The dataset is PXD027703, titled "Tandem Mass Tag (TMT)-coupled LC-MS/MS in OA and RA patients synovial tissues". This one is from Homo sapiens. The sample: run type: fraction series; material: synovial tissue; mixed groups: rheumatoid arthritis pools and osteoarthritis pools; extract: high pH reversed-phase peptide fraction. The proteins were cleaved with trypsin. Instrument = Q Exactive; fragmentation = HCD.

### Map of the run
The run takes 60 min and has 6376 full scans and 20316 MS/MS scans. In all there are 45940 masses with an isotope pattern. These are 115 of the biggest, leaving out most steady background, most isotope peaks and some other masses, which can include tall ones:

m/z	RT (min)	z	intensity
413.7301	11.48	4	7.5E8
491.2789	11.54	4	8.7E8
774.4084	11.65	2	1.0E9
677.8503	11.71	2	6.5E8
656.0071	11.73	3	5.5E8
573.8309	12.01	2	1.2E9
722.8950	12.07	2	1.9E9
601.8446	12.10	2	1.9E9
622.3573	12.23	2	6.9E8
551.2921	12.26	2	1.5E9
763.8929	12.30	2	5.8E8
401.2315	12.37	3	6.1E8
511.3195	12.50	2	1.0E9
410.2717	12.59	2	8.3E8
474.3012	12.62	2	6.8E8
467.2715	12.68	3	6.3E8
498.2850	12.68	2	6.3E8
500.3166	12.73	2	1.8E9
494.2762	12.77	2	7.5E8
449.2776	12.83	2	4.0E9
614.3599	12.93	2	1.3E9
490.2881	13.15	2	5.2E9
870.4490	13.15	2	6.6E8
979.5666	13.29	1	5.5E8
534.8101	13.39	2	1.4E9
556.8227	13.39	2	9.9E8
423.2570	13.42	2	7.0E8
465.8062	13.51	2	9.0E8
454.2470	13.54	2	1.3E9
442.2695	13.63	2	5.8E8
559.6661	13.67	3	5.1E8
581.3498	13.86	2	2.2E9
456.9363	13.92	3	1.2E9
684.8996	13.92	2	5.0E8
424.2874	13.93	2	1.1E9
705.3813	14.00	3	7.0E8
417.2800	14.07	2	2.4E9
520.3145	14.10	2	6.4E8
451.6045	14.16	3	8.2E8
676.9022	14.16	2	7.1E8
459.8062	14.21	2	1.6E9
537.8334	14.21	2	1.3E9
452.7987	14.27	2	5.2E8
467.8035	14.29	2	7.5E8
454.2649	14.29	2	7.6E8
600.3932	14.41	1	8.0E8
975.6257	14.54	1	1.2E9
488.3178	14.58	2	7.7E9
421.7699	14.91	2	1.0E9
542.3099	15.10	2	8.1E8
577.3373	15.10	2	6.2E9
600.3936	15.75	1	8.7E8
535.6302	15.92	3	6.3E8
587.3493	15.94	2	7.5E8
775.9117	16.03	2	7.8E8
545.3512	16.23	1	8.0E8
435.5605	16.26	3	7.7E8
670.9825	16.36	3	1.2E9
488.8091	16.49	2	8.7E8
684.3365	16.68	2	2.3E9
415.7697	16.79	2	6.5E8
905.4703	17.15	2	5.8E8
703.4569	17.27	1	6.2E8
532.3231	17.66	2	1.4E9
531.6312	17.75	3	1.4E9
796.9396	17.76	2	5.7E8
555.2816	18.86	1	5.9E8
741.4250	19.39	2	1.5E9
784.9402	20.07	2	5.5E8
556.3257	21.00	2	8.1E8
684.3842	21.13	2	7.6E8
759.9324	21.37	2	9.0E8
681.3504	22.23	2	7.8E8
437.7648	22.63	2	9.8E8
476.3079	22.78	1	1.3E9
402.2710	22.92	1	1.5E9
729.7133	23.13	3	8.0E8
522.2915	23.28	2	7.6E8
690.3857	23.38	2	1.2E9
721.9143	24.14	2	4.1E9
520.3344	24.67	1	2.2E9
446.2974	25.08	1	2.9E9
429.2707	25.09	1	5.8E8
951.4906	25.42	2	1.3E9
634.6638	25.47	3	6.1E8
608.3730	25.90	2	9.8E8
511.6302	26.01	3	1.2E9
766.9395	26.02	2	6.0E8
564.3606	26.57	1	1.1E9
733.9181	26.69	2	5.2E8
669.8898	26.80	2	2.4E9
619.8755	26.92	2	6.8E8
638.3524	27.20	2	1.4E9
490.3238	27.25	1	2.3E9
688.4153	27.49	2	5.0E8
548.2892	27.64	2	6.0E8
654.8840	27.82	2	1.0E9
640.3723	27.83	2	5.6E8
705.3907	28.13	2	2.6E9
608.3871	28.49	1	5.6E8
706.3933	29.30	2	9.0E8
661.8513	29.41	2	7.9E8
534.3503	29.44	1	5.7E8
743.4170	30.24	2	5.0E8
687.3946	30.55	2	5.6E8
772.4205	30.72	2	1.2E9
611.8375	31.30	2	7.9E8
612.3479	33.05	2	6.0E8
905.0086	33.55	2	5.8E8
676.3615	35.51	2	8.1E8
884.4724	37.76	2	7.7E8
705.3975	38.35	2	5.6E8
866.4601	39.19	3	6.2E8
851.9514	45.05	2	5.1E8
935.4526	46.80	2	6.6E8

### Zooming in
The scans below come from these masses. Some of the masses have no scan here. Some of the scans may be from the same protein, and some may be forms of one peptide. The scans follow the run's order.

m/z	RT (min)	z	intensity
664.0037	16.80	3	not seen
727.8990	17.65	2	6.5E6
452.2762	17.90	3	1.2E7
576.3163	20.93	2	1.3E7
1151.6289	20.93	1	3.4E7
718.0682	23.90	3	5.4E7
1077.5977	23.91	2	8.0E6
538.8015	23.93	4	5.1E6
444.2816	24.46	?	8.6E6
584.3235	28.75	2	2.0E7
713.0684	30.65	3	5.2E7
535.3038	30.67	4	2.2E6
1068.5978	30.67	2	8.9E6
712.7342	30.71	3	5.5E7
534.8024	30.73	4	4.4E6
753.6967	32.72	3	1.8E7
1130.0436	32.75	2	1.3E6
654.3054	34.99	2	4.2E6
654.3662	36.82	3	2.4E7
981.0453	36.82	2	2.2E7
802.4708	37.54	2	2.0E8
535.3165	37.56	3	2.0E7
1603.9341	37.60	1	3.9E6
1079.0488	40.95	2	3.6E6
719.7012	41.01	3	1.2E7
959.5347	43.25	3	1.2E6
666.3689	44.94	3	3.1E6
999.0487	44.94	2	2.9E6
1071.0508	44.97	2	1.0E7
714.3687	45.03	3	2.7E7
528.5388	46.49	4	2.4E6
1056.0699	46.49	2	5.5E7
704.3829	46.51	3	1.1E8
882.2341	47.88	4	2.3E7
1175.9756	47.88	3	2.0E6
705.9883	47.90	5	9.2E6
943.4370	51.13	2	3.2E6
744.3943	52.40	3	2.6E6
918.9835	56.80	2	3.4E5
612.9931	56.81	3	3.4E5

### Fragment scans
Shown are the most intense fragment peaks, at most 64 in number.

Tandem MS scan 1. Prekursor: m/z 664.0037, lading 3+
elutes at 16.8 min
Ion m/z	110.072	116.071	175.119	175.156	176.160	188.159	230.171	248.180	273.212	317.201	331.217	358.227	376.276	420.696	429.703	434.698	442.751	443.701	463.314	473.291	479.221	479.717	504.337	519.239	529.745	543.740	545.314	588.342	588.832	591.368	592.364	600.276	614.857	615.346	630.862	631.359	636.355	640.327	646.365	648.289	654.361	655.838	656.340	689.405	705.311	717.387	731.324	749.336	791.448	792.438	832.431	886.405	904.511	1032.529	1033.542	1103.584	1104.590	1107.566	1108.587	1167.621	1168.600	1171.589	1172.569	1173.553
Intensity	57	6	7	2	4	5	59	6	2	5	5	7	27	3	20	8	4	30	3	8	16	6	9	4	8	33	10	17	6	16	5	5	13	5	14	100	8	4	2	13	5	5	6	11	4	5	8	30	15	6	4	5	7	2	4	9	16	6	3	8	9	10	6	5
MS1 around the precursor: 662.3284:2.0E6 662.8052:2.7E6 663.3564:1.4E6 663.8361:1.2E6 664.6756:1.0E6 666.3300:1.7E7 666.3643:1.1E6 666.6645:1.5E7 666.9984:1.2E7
Annotated peaks:
y1 376.276
y2 504.337
y3 591.368
y5 791.448
b2 519.239
b3 648.289
b4 749.336
b5 886.405
b5++ 443.701
b6++ 479.221
b7++ 543.740
b8++ 600.276
b4-H2O 731.324
b5-H2O++ 434.698
Imm-H 110.072
cleaved tag 230.171
Assignment: [+229.1629]-C[+57.0215]EETHAELEASQK[+229.1629] (99%)
Source protein: Myosin-1 (MYH1, P12882) (or a close relative)

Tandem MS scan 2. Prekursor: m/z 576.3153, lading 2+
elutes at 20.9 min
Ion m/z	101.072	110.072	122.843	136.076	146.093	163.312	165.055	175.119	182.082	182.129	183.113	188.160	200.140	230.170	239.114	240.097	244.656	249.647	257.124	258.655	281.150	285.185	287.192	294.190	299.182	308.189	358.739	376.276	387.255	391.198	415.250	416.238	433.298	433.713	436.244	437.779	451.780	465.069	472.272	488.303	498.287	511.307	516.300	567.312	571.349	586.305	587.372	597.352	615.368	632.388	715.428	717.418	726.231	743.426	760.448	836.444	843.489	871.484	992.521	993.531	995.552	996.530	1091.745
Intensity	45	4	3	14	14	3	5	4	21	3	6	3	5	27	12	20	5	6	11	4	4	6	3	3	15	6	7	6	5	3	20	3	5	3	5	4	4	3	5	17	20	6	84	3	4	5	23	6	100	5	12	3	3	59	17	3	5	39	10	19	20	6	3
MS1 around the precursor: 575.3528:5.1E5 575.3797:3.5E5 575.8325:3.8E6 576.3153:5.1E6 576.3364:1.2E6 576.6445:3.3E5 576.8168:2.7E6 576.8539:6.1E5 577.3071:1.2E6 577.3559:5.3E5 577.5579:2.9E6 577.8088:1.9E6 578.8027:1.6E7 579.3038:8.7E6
Annotated peaks:
y1 182.082
y2 281.150
b1 287.192
b2 415.250
b3 516.300
b4 615.368
b5 743.426
b6 871.484
y3-H2O 391.198
b3-H2O 498.287
b4-H2O 597.352
a2 387.255
a3 488.303
a4 587.372
a5 715.428
a6 843.489
precursor-H2O++ 567.312
internal QQ 257.124
Imm-Q 101.072
Imm-Y 136.076
cleaved tag 230.170
Assignment: [+229.1629]-GQTVQQVY (99%)
Source protein: Myosin-1 (MYH1, P12882) (or a close relative)

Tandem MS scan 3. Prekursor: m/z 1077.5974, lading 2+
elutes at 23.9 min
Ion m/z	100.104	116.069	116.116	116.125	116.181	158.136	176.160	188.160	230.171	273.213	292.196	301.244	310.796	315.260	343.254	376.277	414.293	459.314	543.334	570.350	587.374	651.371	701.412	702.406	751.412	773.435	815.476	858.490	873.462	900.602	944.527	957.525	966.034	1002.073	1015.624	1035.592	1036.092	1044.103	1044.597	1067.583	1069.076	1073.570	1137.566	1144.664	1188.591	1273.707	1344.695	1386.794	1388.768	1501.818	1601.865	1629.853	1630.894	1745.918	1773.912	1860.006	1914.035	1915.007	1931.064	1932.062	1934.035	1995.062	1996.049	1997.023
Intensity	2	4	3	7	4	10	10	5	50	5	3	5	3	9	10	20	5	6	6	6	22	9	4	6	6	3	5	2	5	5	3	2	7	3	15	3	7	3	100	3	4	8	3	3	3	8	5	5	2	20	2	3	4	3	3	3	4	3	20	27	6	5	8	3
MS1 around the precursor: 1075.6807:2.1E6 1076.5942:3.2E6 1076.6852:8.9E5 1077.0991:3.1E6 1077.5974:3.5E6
Annotated peaks:
y1 376.277
y3 651.371
y7 1137.566
b1 343.254
b2 414.293
b3 543.334
b4 900.602
b5 1015.624
b6 1144.664
b7 1273.707
b8 1386.794
b9 1501.818
b9++ 751.412
y2-CH4SO 459.314
y3-CH4SO 587.374
y6-CH4SO 944.527
y7-CH4SO 1073.570
y8-CH4SO 1188.591
a1 315.260
precursor-CH4SO++ 1044.597
precursor-H2O++ 1067.583
cleaved tag 230.171
Assignment: [+229.1629]-IAEK[+229.1629]DEEIDQM[+15.9949]K[+229.1629] as its M+2 isotope (99%)
Source protein: Myosin-1 (MYH1, P12882)

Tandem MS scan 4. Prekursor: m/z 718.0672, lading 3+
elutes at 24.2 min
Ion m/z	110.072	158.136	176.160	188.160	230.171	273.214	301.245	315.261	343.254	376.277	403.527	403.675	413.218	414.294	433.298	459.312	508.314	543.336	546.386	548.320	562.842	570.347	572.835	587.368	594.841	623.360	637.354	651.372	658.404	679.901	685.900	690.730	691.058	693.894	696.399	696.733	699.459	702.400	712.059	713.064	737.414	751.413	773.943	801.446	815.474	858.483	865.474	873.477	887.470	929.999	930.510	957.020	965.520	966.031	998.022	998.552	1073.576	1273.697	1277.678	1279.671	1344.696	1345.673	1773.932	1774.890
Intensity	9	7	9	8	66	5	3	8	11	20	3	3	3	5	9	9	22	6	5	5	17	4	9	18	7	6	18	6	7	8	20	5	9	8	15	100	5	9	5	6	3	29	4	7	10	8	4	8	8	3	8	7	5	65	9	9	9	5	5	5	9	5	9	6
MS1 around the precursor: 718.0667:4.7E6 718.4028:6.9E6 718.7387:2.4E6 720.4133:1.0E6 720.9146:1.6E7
Annotated peaks:
y1 376.277
y3 651.372
b1 343.254
b2 414.294
b3 543.336
b5++ 508.314
b6++ 572.835
b7 1273.697
b7++ 637.354
b8++ 693.894
b9++ 751.413
y2-CH4SO 459.312
y4-CH4SO 702.400
y7-CH4SO 1073.576
a1 315.261
precursor-CH4SO+++ 696.733
precursor-H2O+++ 712.059
cleaved tag 230.171
Assignment: [+229.1629]-IAEK[+229.1629]DEEIDQM[+15.9949]K[+229.1629] (99%)
Source protein: Myosin-1 (MYH1, P12882)

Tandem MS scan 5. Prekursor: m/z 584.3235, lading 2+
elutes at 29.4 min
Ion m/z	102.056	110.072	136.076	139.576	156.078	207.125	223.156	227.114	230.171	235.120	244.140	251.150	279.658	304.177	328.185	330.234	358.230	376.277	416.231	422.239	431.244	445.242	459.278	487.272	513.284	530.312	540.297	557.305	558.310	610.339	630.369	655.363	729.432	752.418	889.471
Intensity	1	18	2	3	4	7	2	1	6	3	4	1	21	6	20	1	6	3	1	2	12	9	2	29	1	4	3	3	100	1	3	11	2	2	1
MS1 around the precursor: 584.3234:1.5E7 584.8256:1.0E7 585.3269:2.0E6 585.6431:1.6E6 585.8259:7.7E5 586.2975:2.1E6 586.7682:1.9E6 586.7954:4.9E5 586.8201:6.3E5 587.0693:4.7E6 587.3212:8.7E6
Annotated peaks:
y3 416.231
y4 513.284
y5 610.339
b1 358.230
b2 487.272
b3 558.310
b4 655.363
b5 752.418
b6 889.471
b6++ 445.242
b3-H2O 540.297
a1 330.234
a2 459.278
a3 530.312
internal PH-CO 207.125
internal HI-CO 223.156
internal PH 235.120
internal HI 251.150
Imm-E 102.056
Imm-H 110.072
cleaved tag 230.171
Assignment: [+229.1629]-QEAPPHIF (99%)
Source protein: Myosin-1 (MYH1, P12882) (or a close relative)

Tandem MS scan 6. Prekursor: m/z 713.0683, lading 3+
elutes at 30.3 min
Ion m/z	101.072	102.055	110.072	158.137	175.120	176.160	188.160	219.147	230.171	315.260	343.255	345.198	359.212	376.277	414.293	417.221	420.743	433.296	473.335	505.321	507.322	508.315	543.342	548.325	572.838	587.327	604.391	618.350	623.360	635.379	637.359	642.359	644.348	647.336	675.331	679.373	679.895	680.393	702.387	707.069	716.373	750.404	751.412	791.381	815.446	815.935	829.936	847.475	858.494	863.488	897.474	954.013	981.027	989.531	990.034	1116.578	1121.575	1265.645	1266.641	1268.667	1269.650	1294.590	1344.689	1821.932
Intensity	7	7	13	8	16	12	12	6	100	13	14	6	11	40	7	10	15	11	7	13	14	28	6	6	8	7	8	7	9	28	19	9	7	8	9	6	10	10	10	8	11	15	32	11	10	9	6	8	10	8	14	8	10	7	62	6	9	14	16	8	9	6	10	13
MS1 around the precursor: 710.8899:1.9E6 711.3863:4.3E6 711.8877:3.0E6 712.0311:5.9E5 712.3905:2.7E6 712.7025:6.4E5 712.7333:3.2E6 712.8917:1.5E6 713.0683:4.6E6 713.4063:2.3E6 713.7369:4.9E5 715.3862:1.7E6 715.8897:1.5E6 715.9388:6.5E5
Annotated peaks:
y1 376.277
y2 507.322
y3 635.379
y4 750.404
y5 863.488
y7 1121.575
y11++ 897.474
b1 343.255
b2 414.293
b3 543.342
b5++ 508.315
b6++ 572.838
b7++ 637.359
b9++ 751.412
b10++ 815.446
y3-NH3 618.350
a1 315.260
Imm-Q 101.072
Imm-E 102.055
cleaved tag 230.171
Assignment: [+229.1629]-IAEK[+229.1629]DEEIDQMK[+229.1629] as its M+1 isotope (99%)
Source protein: Myosin-1 (MYH1, P12882)

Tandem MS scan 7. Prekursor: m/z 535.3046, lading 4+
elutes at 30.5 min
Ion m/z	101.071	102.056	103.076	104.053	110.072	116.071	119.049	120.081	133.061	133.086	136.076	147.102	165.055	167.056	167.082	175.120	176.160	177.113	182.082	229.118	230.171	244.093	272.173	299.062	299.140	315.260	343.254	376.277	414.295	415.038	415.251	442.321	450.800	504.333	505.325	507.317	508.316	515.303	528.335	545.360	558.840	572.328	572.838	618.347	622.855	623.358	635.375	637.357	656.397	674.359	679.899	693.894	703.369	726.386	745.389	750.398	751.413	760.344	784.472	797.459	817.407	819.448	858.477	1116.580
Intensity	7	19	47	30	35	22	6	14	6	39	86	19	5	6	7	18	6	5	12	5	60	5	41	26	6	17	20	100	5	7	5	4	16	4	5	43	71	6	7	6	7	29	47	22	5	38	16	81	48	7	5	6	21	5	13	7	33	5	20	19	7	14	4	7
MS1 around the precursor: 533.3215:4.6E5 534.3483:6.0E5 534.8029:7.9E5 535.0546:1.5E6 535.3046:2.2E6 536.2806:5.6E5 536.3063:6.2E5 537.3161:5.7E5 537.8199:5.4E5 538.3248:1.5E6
Annotated peaks:
y1 376.277
y2 507.317
y3 635.375
y4 750.398
b1 343.254
b2 414.295
b4++ 450.800
b5++ 508.316
b6++ 572.838
b7++ 637.357
b8++ 693.894
b9++ 751.413
y3-NH3 618.347
a1 315.260
Imm-Q 101.071
Imm-E 102.056
Imm-M 104.053
cleaved tag 230.171
Assignment: [+229.1629]-IAEK[+229.1629]DEEIDQMK[+229.1629] as its M+2 isotope (99%)
Source protein: Myosin-1 (MYH1, P12882)

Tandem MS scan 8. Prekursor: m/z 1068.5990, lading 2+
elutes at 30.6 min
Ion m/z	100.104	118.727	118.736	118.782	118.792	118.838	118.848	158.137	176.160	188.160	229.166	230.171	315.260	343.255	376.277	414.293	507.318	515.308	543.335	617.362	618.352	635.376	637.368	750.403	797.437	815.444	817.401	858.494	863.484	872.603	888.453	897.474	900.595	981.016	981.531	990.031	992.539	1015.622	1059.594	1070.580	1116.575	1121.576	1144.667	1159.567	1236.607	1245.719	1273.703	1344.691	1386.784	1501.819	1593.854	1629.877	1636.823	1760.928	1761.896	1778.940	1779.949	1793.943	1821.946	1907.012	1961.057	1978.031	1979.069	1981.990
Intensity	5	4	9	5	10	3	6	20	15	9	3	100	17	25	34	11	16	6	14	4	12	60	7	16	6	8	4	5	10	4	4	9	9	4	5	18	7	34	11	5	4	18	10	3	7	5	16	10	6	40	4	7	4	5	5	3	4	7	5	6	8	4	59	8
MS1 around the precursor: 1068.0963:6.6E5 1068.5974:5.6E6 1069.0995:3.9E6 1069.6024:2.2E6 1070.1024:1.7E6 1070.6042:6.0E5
Compared with scan 4, the neutral mass is about 16.00 Da lighter. The peaks in common include that scan's b1, b2, b3, b7 and y1. Moved by the same mass: scan 4's y3 to 635.376.
Annotated peaks:
y1 376.277
y2 507.318
y3 635.376
y4 750.403
y5 863.484
y6 992.539
y7 1121.576
y8 1236.607
y9 1593.854
y9++ 797.437
y11 1793.943
y11++ 897.474
b1 343.255
b2 414.293
b3 543.335
b4 900.595
b5 1015.622
b6 1144.667
b7 1273.703
b8 1386.784
b9 1501.819
b10 1629.877
b10++ 815.444
b11 1760.928
y3-H2O 617.362
y3-NH3 618.352
a1 315.260
a4 872.603
a7 1245.719
precursor-H2O++ 1059.594
cleaved tag 230.171
Assignment: [+229.1629]-IAEK[+229.1629]DEEIDQMK[+229.1629] (99%)
Source protein: Myosin-1 (MYH1, P12882)

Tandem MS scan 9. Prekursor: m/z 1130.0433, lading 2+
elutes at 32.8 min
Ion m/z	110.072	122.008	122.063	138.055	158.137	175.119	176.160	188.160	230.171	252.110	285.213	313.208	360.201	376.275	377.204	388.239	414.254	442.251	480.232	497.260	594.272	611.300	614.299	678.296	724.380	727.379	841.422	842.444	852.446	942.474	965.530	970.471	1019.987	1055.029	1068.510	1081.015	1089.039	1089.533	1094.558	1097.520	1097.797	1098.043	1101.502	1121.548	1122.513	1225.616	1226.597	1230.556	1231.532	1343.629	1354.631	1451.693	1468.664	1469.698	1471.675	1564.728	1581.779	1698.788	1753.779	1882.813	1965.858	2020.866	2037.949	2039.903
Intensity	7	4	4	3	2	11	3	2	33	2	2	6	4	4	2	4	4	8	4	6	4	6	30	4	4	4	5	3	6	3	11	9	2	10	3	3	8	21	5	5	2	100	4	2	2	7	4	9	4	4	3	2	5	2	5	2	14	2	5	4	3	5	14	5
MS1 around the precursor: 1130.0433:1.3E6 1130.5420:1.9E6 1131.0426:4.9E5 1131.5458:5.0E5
Annotated peaks:
y1 175.119
y3 360.201
y4 497.260
y5 611.300
y6 724.380
y7 852.446
y8 965.530
y9 1094.558
y10 1225.616
y11 1354.631
y13 1581.779
b1 377.204
b4 678.296
y4-NH3 480.232
y5-NH3 594.272
y12-NH3 1451.693
y13-NH3 1564.728
b2-CH4SO 442.251
b4-CH4SO 614.299
b5-CH4SO 727.379
b6-CH4SO 841.422
b7-CH4SO 970.471
b8-CH4SO 1101.502
b9-CH4SO 1230.556
b10-CH4SO 1343.629
precursor-CH4SO++ 1098.043
Imm-H 110.072
cleaved tag 230.171
Assignment: [+229.1629]-M[+15.9949]EGDLNEMEIQLNHANR (99%)
Source protein: Myosin-1 (MYH1, P12882) (or a close relative)

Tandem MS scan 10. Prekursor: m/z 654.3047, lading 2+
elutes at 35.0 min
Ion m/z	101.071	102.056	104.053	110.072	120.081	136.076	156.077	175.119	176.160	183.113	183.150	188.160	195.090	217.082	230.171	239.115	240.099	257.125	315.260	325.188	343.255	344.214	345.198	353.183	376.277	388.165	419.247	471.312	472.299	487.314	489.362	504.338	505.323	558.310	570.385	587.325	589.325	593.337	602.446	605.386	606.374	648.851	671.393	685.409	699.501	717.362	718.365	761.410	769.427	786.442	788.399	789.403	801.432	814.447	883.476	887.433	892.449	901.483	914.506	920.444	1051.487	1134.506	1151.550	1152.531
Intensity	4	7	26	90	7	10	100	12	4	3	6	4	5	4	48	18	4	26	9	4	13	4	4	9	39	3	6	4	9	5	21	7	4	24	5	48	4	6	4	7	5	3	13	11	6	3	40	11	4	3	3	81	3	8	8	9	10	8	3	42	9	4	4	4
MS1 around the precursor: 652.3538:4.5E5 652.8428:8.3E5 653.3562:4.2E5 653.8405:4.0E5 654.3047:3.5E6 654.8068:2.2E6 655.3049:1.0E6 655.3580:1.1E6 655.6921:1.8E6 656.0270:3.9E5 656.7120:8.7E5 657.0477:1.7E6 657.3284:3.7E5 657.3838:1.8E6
Annotated peaks:
y1 156.077
y2 257.125
y3 388.165
b1 343.255
b2 472.299
b3 587.325
b4 718.365
b5 789.403
b6 920.444
b7 1051.487
b8 1152.531
y2-H2O 239.115
a1 315.260
a5 761.410
a6 892.449
Imm-E 102.056
Imm-M 104.053
Imm-H 110.072
cleaved tag 230.171
Assignment: [+229.1629]-IEDMAMMTH (55%); [+229.1629]-LEDMAMMTH (40%)
Source protein: Myosin-1 (MYH1, P12882) (or a close relative)

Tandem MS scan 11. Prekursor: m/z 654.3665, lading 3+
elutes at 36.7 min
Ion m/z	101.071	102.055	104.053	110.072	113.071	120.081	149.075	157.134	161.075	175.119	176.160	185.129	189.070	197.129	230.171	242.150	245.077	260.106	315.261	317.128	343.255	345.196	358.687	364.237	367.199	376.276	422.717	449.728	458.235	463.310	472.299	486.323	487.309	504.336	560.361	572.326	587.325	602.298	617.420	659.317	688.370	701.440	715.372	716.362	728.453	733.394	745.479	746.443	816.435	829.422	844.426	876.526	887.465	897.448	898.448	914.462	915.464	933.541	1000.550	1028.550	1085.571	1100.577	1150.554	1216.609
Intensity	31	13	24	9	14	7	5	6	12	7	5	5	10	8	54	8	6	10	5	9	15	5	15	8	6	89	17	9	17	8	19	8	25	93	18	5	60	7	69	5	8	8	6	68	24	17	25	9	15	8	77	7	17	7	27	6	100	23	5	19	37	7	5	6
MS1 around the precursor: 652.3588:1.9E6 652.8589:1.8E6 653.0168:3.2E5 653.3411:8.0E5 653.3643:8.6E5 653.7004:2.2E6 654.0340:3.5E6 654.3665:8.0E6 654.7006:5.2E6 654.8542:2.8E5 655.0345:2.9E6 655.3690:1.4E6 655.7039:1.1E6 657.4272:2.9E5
Annotated peaks:
y1 376.276
y2 504.336
y3 617.420
y4 745.479
y5 876.526
y6 933.541
b1 343.255
b2 472.299
b3 587.325
b4 716.362
b5 844.426
b6 915.464
b7 1028.550
b8 1085.571
b9 1216.609
y2-H2O 486.323
y2-NH3 487.309
y4-NH3 728.453
b6-H2O 897.448
a1 315.261
a4 688.370
a5 816.435
a6 887.465
a7 1000.550
internal AL-CO 157.134
internal GM-CO 161.075
internal AL 185.129
internal GM 189.070
internal QL 242.150
internal ED 245.077
internal MQ 260.106
internal GMQ 317.128
Imm-Q 101.071
Imm-E 102.055
Imm-M 104.053
cleaved tag 230.171
Assignment: [+229.1629]-IEDEQALGMQLQK[+229.1629] (99%)
Source protein: Myosin-1 (MYH1, P12882)

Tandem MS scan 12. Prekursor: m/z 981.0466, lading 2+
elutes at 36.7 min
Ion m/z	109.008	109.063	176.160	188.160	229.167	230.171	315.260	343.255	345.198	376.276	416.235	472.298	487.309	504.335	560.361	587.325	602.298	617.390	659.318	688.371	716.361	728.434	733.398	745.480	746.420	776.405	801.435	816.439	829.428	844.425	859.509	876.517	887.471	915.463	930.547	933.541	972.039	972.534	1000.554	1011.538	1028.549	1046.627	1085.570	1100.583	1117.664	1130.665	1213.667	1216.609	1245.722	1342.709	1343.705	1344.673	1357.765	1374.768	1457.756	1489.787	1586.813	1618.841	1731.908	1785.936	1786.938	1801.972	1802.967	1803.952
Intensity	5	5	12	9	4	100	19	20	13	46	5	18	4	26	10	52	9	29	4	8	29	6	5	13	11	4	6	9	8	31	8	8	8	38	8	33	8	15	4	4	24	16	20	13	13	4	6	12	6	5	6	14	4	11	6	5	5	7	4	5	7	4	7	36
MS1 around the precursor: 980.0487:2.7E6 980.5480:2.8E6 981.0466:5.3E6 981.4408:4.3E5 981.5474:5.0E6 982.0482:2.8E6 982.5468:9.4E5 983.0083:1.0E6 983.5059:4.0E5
The same neutral mass as scan 11, at another charge and at about the same time. The peaks in common include scan 11's b7, b8, b9, y1, y2, y4, y5 and y6.
Annotated peaks:
y1 376.276
y2 504.335
y4 745.480
y5 876.517
y6 933.541
y7 1046.627
y8 1117.664
y9 1245.722
y10 1374.768
y11 1489.787
y12 1618.841
b1 343.255
b2 472.298
b3 587.325
b4 716.361
b5 844.425
b6 915.463
b7 1028.549
b8 1085.570
b9 1216.609
b10 1344.673
b11 1457.756
y2-NH3 487.309
a1 315.260
a4 688.371
a6 887.471
a7 1000.554
precursor-H2O++ 972.039
precursor-NH3++ 972.534
cleaved tag 230.171
Assignment: [+229.1629]-IEDEQALGMQLQK[+229.1629] (99%)
Source protein: Myosin-1 (MYH1, P12882)

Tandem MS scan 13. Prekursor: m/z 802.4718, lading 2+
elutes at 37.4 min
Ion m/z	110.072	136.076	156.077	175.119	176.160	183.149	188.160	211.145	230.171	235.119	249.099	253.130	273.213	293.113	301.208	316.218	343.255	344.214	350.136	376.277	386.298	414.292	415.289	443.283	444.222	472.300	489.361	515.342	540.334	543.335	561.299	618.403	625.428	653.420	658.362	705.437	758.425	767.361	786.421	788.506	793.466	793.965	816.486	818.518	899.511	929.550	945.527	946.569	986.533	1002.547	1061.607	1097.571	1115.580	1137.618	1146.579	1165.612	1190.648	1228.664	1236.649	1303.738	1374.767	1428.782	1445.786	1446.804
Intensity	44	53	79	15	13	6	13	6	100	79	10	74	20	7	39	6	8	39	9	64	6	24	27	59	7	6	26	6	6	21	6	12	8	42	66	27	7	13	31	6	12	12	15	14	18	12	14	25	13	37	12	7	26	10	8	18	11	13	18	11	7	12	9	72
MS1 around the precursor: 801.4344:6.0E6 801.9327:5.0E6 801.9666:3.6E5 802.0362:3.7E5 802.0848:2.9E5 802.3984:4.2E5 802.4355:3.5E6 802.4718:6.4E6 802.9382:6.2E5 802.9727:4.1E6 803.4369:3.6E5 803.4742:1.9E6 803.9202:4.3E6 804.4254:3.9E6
Annotated peaks:
y1 376.277
y2 489.361
y3 618.403
y4 705.437
y5 818.518
y7 1061.607
y8 1190.648
y9 1303.738
b1 301.208
b2 414.292
b3 543.335
b4 658.362
b5 786.421
b6 899.511
b7 986.533
b8 1115.580
b9 1228.664
y6-NH3 929.550
b8-H2O 1097.571
a1 273.213
a2 386.298
a3 515.342
a5 758.425
precursor-H2O++ 793.466
precursor-NH3++ 793.965
cleaved tag 230.171
Assignment: [+229.1629]-ALEDQLSEIK[+229.1629] (99%)
Source protein: Myosin-1 (MYH1, P12882)

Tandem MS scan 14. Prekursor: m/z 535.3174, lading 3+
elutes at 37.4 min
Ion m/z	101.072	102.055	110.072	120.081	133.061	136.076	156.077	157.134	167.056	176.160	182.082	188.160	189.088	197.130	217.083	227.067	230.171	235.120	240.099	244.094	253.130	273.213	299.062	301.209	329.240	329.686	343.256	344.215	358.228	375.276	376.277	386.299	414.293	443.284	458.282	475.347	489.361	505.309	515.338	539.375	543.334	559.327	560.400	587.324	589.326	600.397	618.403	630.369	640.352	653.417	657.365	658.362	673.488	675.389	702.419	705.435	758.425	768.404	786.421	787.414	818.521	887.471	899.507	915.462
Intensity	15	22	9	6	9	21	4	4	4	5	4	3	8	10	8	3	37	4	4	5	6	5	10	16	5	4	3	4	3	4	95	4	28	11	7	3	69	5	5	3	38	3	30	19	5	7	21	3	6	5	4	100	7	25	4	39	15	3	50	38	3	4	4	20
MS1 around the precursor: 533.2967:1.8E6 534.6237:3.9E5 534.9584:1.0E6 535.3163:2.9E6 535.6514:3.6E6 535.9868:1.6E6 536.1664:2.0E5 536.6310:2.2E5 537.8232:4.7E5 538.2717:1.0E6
The same neutral mass as scan 13, at another charge and at about the same time. Recurring here: that scan's b4, b5, b6, y1, y2, y3, y4 and y5.
Annotated peaks:
y1 376.277
y2 489.361
y3 618.403
y4 705.435
y5 818.521
b1 301.209
b2 414.293
b3 543.334
b4 658.362
b5 786.421
b6 899.507
y3-H2O 600.397
y4-H2O++ 344.215
b4-H2O 640.352
b5-H2O 768.404
a1 273.213
a2 386.299
a3 515.338
a4 630.369
a5 758.425
internal SE-CO 189.088
internal SE 217.083
internal DQ 244.094
Imm-Q 101.072
Imm-E 102.055
cleaved tag 230.171
Assignment: [+229.1629]-ALEDQLSEIK[+229.1629] (99%)
Source protein: Myosin-1 (MYH1, P12882)

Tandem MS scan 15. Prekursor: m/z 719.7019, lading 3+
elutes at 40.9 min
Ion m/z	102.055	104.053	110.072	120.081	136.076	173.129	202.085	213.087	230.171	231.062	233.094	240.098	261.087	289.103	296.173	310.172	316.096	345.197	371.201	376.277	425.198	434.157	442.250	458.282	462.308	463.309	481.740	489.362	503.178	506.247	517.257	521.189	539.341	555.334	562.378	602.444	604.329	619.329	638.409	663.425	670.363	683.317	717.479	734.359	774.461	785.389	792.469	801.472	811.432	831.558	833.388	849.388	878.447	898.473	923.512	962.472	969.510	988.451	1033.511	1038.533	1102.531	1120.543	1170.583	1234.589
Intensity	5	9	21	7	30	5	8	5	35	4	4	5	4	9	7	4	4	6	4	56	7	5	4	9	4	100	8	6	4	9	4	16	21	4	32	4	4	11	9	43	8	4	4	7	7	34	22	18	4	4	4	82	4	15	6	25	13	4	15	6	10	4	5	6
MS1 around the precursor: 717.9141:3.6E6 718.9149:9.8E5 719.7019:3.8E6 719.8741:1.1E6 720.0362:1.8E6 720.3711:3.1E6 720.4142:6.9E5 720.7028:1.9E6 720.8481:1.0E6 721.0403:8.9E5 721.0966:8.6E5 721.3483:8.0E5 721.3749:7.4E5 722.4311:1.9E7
Annotated peaks:
y1 376.277
y2 463.309
y3 562.378
y4 663.425
y5 792.469
y6 923.512
b2 506.247
b3 619.329
b4 734.359
b5 849.388
b6 962.472
b7 1033.511
b8 1120.543
b9 1234.589
y5-H2O 774.461
b2-CH4SO 442.250
b3-CH4SO 555.334
b4-CH4SO 670.363
b5-CH4SO 785.389
b6-CH4SO 898.473
b7-CH4SO 969.510
b8-H2O 1102.531
b9-CH4SO 1170.583
internal SN 202.085
internal DD 231.062
Imm-E 102.055
Imm-M 104.053
cleaved tag 230.171
Assignment: [+229.1629]-M[+15.9949]EIDDLASNMETVSK[+229.1629] (99%)
Source protein: Myosin-1 (MYH1, P12882)

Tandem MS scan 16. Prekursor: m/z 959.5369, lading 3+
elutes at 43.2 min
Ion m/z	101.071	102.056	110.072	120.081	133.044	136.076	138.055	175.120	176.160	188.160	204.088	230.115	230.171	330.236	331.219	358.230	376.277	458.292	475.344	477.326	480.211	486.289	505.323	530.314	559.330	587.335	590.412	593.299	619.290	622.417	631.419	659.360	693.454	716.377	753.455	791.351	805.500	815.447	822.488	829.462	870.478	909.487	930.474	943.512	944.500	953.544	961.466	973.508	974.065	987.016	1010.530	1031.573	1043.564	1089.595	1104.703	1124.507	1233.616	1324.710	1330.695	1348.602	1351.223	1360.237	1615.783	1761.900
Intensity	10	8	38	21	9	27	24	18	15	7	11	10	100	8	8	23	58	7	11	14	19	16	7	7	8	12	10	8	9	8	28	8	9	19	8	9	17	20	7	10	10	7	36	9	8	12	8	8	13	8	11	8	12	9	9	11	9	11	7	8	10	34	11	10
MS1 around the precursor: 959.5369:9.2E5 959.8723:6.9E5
Annotated peaks:
y1 376.277
y2 477.326
y3 590.412
y5 805.500
y7++ 631.419
y9++ 753.455
y13++ 974.065
y14++ 1031.573
b1 358.230
b2 486.289
b3 587.335
b5 815.447
b6 930.474
b7 1043.564
b12 1615.783
b13++ 987.016
y7-H2O++ 622.417
a1 330.236
a2 458.292
precursor-H2O+++ 953.544
Imm-Q 101.071
Imm-E 102.056
cleaved tag 230.171
Assignment: [+229.1629]-QQTLDDLQAEEDK[+229.1629]VNTLTK[+229.1629] (99%)
Source protein: Myosin-1 (MYH1, P12882) (or a close relative)

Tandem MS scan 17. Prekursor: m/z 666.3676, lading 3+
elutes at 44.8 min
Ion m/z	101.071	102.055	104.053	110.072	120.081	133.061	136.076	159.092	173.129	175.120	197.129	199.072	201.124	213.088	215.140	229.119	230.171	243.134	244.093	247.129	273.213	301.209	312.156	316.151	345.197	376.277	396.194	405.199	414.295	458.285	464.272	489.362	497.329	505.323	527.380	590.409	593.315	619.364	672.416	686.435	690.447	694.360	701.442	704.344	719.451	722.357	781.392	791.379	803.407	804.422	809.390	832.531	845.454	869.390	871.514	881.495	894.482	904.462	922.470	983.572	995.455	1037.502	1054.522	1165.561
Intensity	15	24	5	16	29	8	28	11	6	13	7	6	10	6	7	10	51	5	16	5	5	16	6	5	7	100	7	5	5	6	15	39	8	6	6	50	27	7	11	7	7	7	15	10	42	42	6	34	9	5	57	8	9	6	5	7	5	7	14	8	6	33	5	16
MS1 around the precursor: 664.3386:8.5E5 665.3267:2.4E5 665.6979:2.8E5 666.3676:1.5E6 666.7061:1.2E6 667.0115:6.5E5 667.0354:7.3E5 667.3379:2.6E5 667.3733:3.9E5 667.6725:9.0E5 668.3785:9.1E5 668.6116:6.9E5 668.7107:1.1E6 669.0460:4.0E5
Annotated peaks:
y1 376.277
y2 489.362
y3 590.409
y4 719.451
y5 832.531
b1 301.209
b2 464.272
b3 593.315
b4 722.357
b5 809.390
b6 922.470
b7 1037.502
b8 1165.561
y4-H2O 701.442
b4-H2O 704.344
b5-H2O 791.379
b6-H2O 904.462
a1 273.213
a4 694.360
a5 781.392
a6 894.482
internal SL-CO 173.129
internal TL-H2O 197.129
internal SL 201.124
internal TL 215.140
internal LD 229.119
internal LE 243.134
internal DQ 244.093
internal SLD 316.151
Imm-Q 101.071
Imm-E 102.055
Imm-Y 136.076
cleaved tag 230.171
Assignment: [+229.1629]-AYEESLDQLETLK[+229.1629] (99%)
Source protein: Myosin-1 (MYH1, P12882) (or a close relative)

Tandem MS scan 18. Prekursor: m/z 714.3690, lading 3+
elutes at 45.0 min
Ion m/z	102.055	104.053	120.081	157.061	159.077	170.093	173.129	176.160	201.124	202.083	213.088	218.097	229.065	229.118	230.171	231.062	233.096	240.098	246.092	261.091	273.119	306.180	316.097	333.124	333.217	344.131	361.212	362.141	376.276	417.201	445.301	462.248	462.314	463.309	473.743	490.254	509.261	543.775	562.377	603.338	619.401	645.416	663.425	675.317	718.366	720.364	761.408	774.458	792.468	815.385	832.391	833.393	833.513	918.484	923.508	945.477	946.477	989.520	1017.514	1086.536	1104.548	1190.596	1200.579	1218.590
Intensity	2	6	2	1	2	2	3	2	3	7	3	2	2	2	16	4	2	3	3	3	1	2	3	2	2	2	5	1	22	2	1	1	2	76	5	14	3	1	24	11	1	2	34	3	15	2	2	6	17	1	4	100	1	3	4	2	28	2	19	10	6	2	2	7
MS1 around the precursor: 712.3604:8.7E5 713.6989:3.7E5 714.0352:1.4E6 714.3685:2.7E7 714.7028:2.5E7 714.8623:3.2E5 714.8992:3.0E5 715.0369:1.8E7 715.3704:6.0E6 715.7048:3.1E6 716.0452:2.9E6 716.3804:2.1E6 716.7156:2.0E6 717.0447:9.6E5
Relative to scan 15, this peptide measures about 16.00 Da lighter. Recurring here: scan 15's y1, y2, y3, y4, y5 and y6. Moved by the same mass: that scan's b2 to 490.254, b3 to 603.338, b4 to 718.366, b5 to 833.393, b6 to 946.477.
Annotated peaks:
y1 376.276
y2 463.309
y3 562.377
y4 663.425
y5 792.468
y6 923.508
b1 361.212
b2 490.254
b3 603.338
b4 718.366
b5 833.393
b6 946.477
b7 1017.514
b8 1104.548
b9 1218.590
y2-H2O 445.301
y4-H2O 645.416
y5-H2O 774.458
b5-H2O 815.385
b8-H2O 1086.536
b9-H2O 1200.579
a1 333.217
a6 918.484
a7 989.520
a9 1190.596
internal AS 159.077
internal TV-CO 173.129
internal TV 201.124
internal SN 202.083
internal NM-CO 218.097
internal ID 229.118
internal DD 231.062
internal ME-CO 233.096
internal NM 246.092
internal ME 261.091
internal ASN 273.119
internal SNM 333.124
internal MET 362.141
internal ETVS 417.201
Imm-E 102.055
Imm-M 104.053
cleaved tag 230.171
Assignment: [+229.1629]-MEIDDLASNMETVSK[+229.1629] (99%)
Source protein: Myosin-1 (MYH1, P12882)

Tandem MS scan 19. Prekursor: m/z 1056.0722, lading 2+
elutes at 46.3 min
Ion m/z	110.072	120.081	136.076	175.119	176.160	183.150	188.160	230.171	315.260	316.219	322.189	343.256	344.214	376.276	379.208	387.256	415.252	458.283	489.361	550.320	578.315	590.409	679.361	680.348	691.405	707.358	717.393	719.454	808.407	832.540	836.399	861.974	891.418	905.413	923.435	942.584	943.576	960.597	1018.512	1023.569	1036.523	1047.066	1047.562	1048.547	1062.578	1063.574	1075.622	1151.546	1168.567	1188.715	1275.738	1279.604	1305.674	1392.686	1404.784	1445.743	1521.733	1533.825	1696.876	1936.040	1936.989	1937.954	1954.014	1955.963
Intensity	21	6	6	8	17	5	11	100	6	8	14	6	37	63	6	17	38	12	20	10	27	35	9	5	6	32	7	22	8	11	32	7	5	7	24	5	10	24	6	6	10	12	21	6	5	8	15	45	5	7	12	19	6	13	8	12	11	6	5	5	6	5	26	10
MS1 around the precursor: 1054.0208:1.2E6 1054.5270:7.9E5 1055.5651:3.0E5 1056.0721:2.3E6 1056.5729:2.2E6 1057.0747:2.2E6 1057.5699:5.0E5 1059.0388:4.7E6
Relative to scan 17, this peptide measures about 114.05 Da heavier. The peaks in common include that scan's y1, y2, y3, y4 and y5. Moved by the same mass: scan 17's b1 to 415.252 (b2 here), b2 to 578.315 (b3 here), b3 to 707.358 (b4 here), b4 to 836.399 (b5 here), b5 to 923.435 (b6 here).
Annotated peaks:
y1 376.276
y2 489.361
y3 590.409
y4 719.454
y5 832.540
y6 960.597
y7 1075.622
y8 1188.715
y9 1275.738
y10 1404.784
y11 1533.825
y12 1696.876
b1 344.214
b2 415.252
b3 578.315
b4 707.358
b5 836.399
b6 923.435
b7 1036.523
b8 1151.546
b9 1279.604
b10 1392.686
b11 1521.733
y6-H2O 942.584
y6-NH3 943.576
b7-H2O 1018.512
a1 316.219
a2 387.256
a3 550.320
a4 679.361
a5 808.407
precursor-H2O++ 1047.066
precursor-NH3++ 1047.562
Imm-Y 136.076
cleaved tag 230.171
Assignment: [+229.1629]-NAYEESLDQLETLK[+229.1629] (99%)
Source protein: Myosin-1 (MYH1, P12882) (or a close relative)

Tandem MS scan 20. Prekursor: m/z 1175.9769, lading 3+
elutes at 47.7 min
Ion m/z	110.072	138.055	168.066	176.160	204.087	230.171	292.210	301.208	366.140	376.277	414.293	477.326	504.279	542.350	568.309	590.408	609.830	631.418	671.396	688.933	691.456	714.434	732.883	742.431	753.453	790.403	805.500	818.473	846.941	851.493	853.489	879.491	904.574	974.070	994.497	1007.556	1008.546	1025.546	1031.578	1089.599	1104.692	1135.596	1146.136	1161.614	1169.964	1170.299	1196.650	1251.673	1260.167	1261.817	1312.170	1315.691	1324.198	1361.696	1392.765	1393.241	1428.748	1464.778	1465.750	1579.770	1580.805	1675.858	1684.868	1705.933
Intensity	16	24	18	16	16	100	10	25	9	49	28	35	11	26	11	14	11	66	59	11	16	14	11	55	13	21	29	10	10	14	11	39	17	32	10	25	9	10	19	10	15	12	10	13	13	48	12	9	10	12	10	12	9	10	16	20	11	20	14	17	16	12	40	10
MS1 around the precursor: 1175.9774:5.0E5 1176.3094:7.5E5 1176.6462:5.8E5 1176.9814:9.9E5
Against scan 16, the neutral mass is about 649.32 Da heavier. The peaks in common include that scan's y1, y2, y3, y5, y7++, y9++, y13++ and y14++. Shifted by that mass: scan 16's b1 to 1007.556 (b7 here), b2 to 1135.596 (b8 here), b5 to 1464.778 (b11 here).
Annotated peaks:
y1 376.277
y2 477.326
y3 590.408
y4 691.456
y5 805.500
y6 904.574
y7 1261.817
y7++ 631.418
y8++ 688.933
y9++ 753.453
y11++ 853.489
y13++ 974.070
y14++ 1031.578
y18++ 1260.167
y19++ 1324.198
y20++ 1392.765
b1 301.208
b2 414.293
b3 542.350
b4 671.396
b5 742.431
b6 879.491
b7 1007.556
b7++ 504.279
b8 1135.596
b8++ 568.309
b11 1464.778
b11++ 732.883
b12++ 790.403
b13++ 846.941
y18-NH3++ 1251.673
y19-NH3++ 1315.691
b9-H2O++ 609.830
b13-NH3 1675.858
a5 714.434
a6 851.493
precursor-H2O+++ 1169.964
precursor-NH3+++ 1170.299
Imm-H 110.072
cleaved tag 230.171
Assignment: [+229.1629]-ALQEAHQQTLDDLQAEEDK[+229.1629]VNTLTK[+229.1629] (99%)
Source protein: Myosin-1 (MYH1, P12882) (or a close relative)

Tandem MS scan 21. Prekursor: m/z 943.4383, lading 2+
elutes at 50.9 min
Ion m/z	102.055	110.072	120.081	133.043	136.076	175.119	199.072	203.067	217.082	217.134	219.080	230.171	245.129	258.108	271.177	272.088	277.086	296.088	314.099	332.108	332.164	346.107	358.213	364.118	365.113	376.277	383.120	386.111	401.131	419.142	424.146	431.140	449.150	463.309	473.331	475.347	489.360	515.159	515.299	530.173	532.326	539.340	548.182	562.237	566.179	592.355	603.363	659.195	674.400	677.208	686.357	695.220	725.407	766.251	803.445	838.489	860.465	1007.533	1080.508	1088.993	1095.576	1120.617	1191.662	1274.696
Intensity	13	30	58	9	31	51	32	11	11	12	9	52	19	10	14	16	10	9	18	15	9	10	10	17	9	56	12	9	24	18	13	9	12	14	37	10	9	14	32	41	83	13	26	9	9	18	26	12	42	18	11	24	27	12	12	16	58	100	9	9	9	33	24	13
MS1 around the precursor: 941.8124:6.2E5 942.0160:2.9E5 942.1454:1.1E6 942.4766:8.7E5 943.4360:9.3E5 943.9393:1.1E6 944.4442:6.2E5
Annotated peaks:
y1 175.119
y4 532.326
y5 603.363
y6 674.400
y7 803.445
y8 860.465
y9 1007.533
y10 1120.617
y11 1191.662
b2 217.082
b3 332.108
b4 419.142
b5 548.182
b6 695.220
b7 766.251
y2-NH3 271.177
y4-NH3 515.299
y12-CH4SO 1274.696
b2-H2O 199.072
b3-H2O 314.099
b4-H2O 401.131
b5-H2O 530.173
b6-H2O 677.208
a1 102.055
internal SD 203.067
internal PF-CO 217.134
internal M[+15.9949]A 219.080
internal PF 245.129
internal GEA 258.108
internal EM[+15.9949] 277.086
internal M[+15.9949]AI 332.164
internal SEM[+15.9949]-H2O 346.107
internal PFL 358.213
internal SEM[+15.9949] 364.118
Imm-F 120.081
Assignment: [+42.0106]-SSDSEM[+15.9949]AIFGEAAPFLR (99%)
Source protein: Myosin-1 (MYH1, P12882) (or a close relative)

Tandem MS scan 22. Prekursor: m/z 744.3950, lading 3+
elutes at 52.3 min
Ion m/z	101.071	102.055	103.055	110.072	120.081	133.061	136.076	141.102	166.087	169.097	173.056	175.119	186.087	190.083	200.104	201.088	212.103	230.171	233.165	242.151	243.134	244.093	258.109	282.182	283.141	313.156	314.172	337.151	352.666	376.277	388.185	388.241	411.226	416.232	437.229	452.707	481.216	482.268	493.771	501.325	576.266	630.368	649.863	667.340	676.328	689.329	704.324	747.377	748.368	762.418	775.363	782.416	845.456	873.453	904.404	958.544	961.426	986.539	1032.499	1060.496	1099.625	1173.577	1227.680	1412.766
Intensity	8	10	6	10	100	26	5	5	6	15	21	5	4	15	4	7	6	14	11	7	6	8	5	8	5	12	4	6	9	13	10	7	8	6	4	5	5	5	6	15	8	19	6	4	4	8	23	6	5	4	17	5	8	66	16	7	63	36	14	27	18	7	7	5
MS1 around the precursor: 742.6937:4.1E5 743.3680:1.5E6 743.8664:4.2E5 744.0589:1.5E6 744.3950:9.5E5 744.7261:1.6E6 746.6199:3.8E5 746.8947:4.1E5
Annotated peaks:
y1 133.061
y2 190.083
y3 337.151
b2 388.241
b3 501.325
b4 630.368
b6 873.453
b7 986.539
b8 1099.625
y2-NH3 173.056
a6 845.456
a7 958.544
internal AN 186.087
internal EA 201.088
internal NP 212.103
internal QI 242.151
internal LE 243.134
internal DQ 244.093
internal ANP 283.141
internal LEA 314.172
Imm-Q 101.071
Imm-E 102.055
Imm-F 120.081
cleaved tag 230.171
Assignment: [+229.1629]-GTLEDQIISANPLLEAFGN (99%)
Source protein: Myosin-1 (MYH1, P12882) (or a close relative)

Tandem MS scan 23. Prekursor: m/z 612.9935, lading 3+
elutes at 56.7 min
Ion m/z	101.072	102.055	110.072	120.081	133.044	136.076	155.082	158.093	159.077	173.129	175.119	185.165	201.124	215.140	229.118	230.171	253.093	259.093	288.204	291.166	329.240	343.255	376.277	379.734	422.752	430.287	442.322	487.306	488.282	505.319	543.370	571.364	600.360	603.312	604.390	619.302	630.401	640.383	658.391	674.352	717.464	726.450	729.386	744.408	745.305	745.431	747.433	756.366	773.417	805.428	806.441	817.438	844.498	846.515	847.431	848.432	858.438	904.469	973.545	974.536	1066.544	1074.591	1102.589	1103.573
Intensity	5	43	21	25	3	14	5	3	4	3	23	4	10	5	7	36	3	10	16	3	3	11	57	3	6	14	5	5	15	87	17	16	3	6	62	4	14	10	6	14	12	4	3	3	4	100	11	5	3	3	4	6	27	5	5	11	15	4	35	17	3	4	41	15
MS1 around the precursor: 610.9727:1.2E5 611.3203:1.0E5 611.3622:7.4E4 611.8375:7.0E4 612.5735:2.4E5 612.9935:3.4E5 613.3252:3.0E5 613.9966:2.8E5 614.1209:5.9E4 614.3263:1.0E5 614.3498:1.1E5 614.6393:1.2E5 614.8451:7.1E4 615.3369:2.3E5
Annotated peaks:
y1 175.119
y2 288.204
y4 488.282
y5 603.312
y7 817.438
y8 904.469
b1 343.255
b2 442.322
b3 571.364
b4 658.391
b5 805.428
y1-NH3 158.093
b4-H2O 640.383
b8-H2O 1103.573
a3 543.370
a4 630.401
Imm-Q 101.072
Imm-E 102.055
cleaved tag 230.171
Assignment: [+229.1629]-IVESM[+15.9949]QSTLDAEIR (99%)
Source protein: Myosin-1 (MYH1, P12882) (or a close relative)

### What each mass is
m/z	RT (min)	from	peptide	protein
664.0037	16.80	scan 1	[+229.1629]-C[+57.0215]EETHAELEASQK[+229.1629]	MYH1 (or a close relative)
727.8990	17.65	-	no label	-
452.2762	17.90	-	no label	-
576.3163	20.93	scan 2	[+229.1629]-GQTVQQVY	MYH1 (or a close relative)
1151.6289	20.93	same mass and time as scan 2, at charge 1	[+229.1629]-GQTVQQVY	MYH1 (or a close relative)
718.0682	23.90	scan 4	[+229.1629]-IAEK[+229.1629]DEEIDQM[+15.9949]K[+229.1629]	MYH1
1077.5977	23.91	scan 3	[+229.1629]-IAEK[+229.1629]DEEIDQM[+15.9949]K[+229.1629] as its M+2 isotope	MYH1
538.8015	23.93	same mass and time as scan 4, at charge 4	[+229.1629]-IAEK[+229.1629]DEEIDQM[+15.9949]K[+229.1629]	MYH1
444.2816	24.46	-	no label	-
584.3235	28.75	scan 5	[+229.1629]-QEAPPHIF	MYH1 (or a close relative)
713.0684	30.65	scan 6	[+229.1629]-IAEK[+229.1629]DEEIDQMK[+229.1629] as its M+1 isotope	MYH1
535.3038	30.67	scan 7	[+229.1629]-IAEK[+229.1629]DEEIDQMK[+229.1629] as its M+2 isotope	MYH1
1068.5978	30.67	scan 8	[+229.1629]-IAEK[+229.1629]DEEIDQMK[+229.1629]	MYH1
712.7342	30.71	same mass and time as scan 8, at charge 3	[+229.1629]-IAEK[+229.1629]DEEIDQMK[+229.1629]	MYH1
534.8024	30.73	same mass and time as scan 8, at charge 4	[+229.1629]-IAEK[+229.1629]DEEIDQMK[+229.1629]	MYH1
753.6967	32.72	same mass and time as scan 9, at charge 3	[+229.1629]-M[+15.9949]EGDLNEMEIQLNHANR	MYH1 (or a close relative)
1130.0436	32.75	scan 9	[+229.1629]-M[+15.9949]EGDLNEMEIQLNHANR	MYH1 (or a close relative)
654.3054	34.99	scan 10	[+229.1629]-IEDMAMMTH (I or L uncertain)	MYH1 (or a close relative)
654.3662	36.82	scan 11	[+229.1629]-IEDEQALGMQLQK[+229.1629]	MYH1
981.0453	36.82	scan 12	[+229.1629]-IEDEQALGMQLQK[+229.1629]	MYH1
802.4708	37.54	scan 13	[+229.1629]-ALEDQLSEIK[+229.1629]	MYH1
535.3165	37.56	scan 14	[+229.1629]-ALEDQLSEIK[+229.1629]	MYH1
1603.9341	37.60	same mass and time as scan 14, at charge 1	[+229.1629]-ALEDQLSEIK[+229.1629]	MYH1
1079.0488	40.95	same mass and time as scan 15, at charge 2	[+229.1629]-M[+15.9949]EIDDLASNMETVSK[+229.1629]	MYH1
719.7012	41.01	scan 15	[+229.1629]-M[+15.9949]EIDDLASNMETVSK[+229.1629]	MYH1
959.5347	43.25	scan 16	[+229.1629]-QQTLDDLQAEEDK[+229.1629]VNTLTK[+229.1629]	MYH1 (or a close relative)
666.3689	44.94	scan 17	[+229.1629]-AYEESLDQLETLK[+229.1629]	MYH1 (or a close relative)
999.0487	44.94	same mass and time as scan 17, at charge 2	[+229.1629]-AYEESLDQLETLK[+229.1629]	MYH1 (or a close relative)
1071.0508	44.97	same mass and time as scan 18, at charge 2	[+229.1629]-MEIDDLASNMETVSK[+229.1629]	MYH1
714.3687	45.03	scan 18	[+229.1629]-MEIDDLASNMETVSK[+229.1629]	MYH1
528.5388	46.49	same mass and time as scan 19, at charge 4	[+229.1629]-NAYEESLDQLETLK[+229.1629]	MYH1 (or a close relative)
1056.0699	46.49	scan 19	[+229.1629]-NAYEESLDQLETLK[+229.1629]	MYH1 (or a close relative)
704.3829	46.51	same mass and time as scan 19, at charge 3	[+229.1629]-NAYEESLDQLETLK[+229.1629]	MYH1 (or a close relative)
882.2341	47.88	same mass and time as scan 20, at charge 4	[+229.1629]-ALQEAHQQTLDDLQAEEDK[+229.1629]VNTLTK[+229.1629]	MYH1 (or a close relative)
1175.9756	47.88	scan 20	[+229.1629]-ALQEAHQQTLDDLQAEEDK[+229.1629]VNTLTK[+229.1629]	MYH1 (or a close relative)
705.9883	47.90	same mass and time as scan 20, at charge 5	[+229.1629]-ALQEAHQQTLDDLQAEEDK[+229.1629]VNTLTK[+229.1629]	MYH1 (or a close relative)
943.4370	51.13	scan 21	[+42.0106]-SSDSEM[+15.9949]AIFGEAAPFLR	MYH1 (or a close relative)
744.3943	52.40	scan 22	[+229.1629]-GTLEDQIISANPLLEAFGN	MYH1 (or a close relative)
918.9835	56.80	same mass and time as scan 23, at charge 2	[+229.1629]-IVESM[+15.9949]QSTLDAEIR	MYH1 (or a close relative)
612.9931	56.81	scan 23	[+229.1629]-IVESM[+15.9949]QSTLDAEIR	MYH1 (or a close relative)

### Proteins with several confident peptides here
- Scans 1, 2, 3, 4, 5, 6, 7, 8, 9, 10, 11, 12, 13, 14, 15, 16, 17, 18, 19, 20, 21, 22 and 23: 16 peptides of Myosin-1 (MYH1, P12882). These scans cover residues 2-18, 88-96, 149-156, 217-235, 417-424, 1002-1026, 1098-1110, 1230-1244, 1255-1264, 1464-1476, 1490-1503, 1580-1591, 1597-1610 and 1622-1638 of its 1939 residues. 12 of the peptides could also come from a close relative.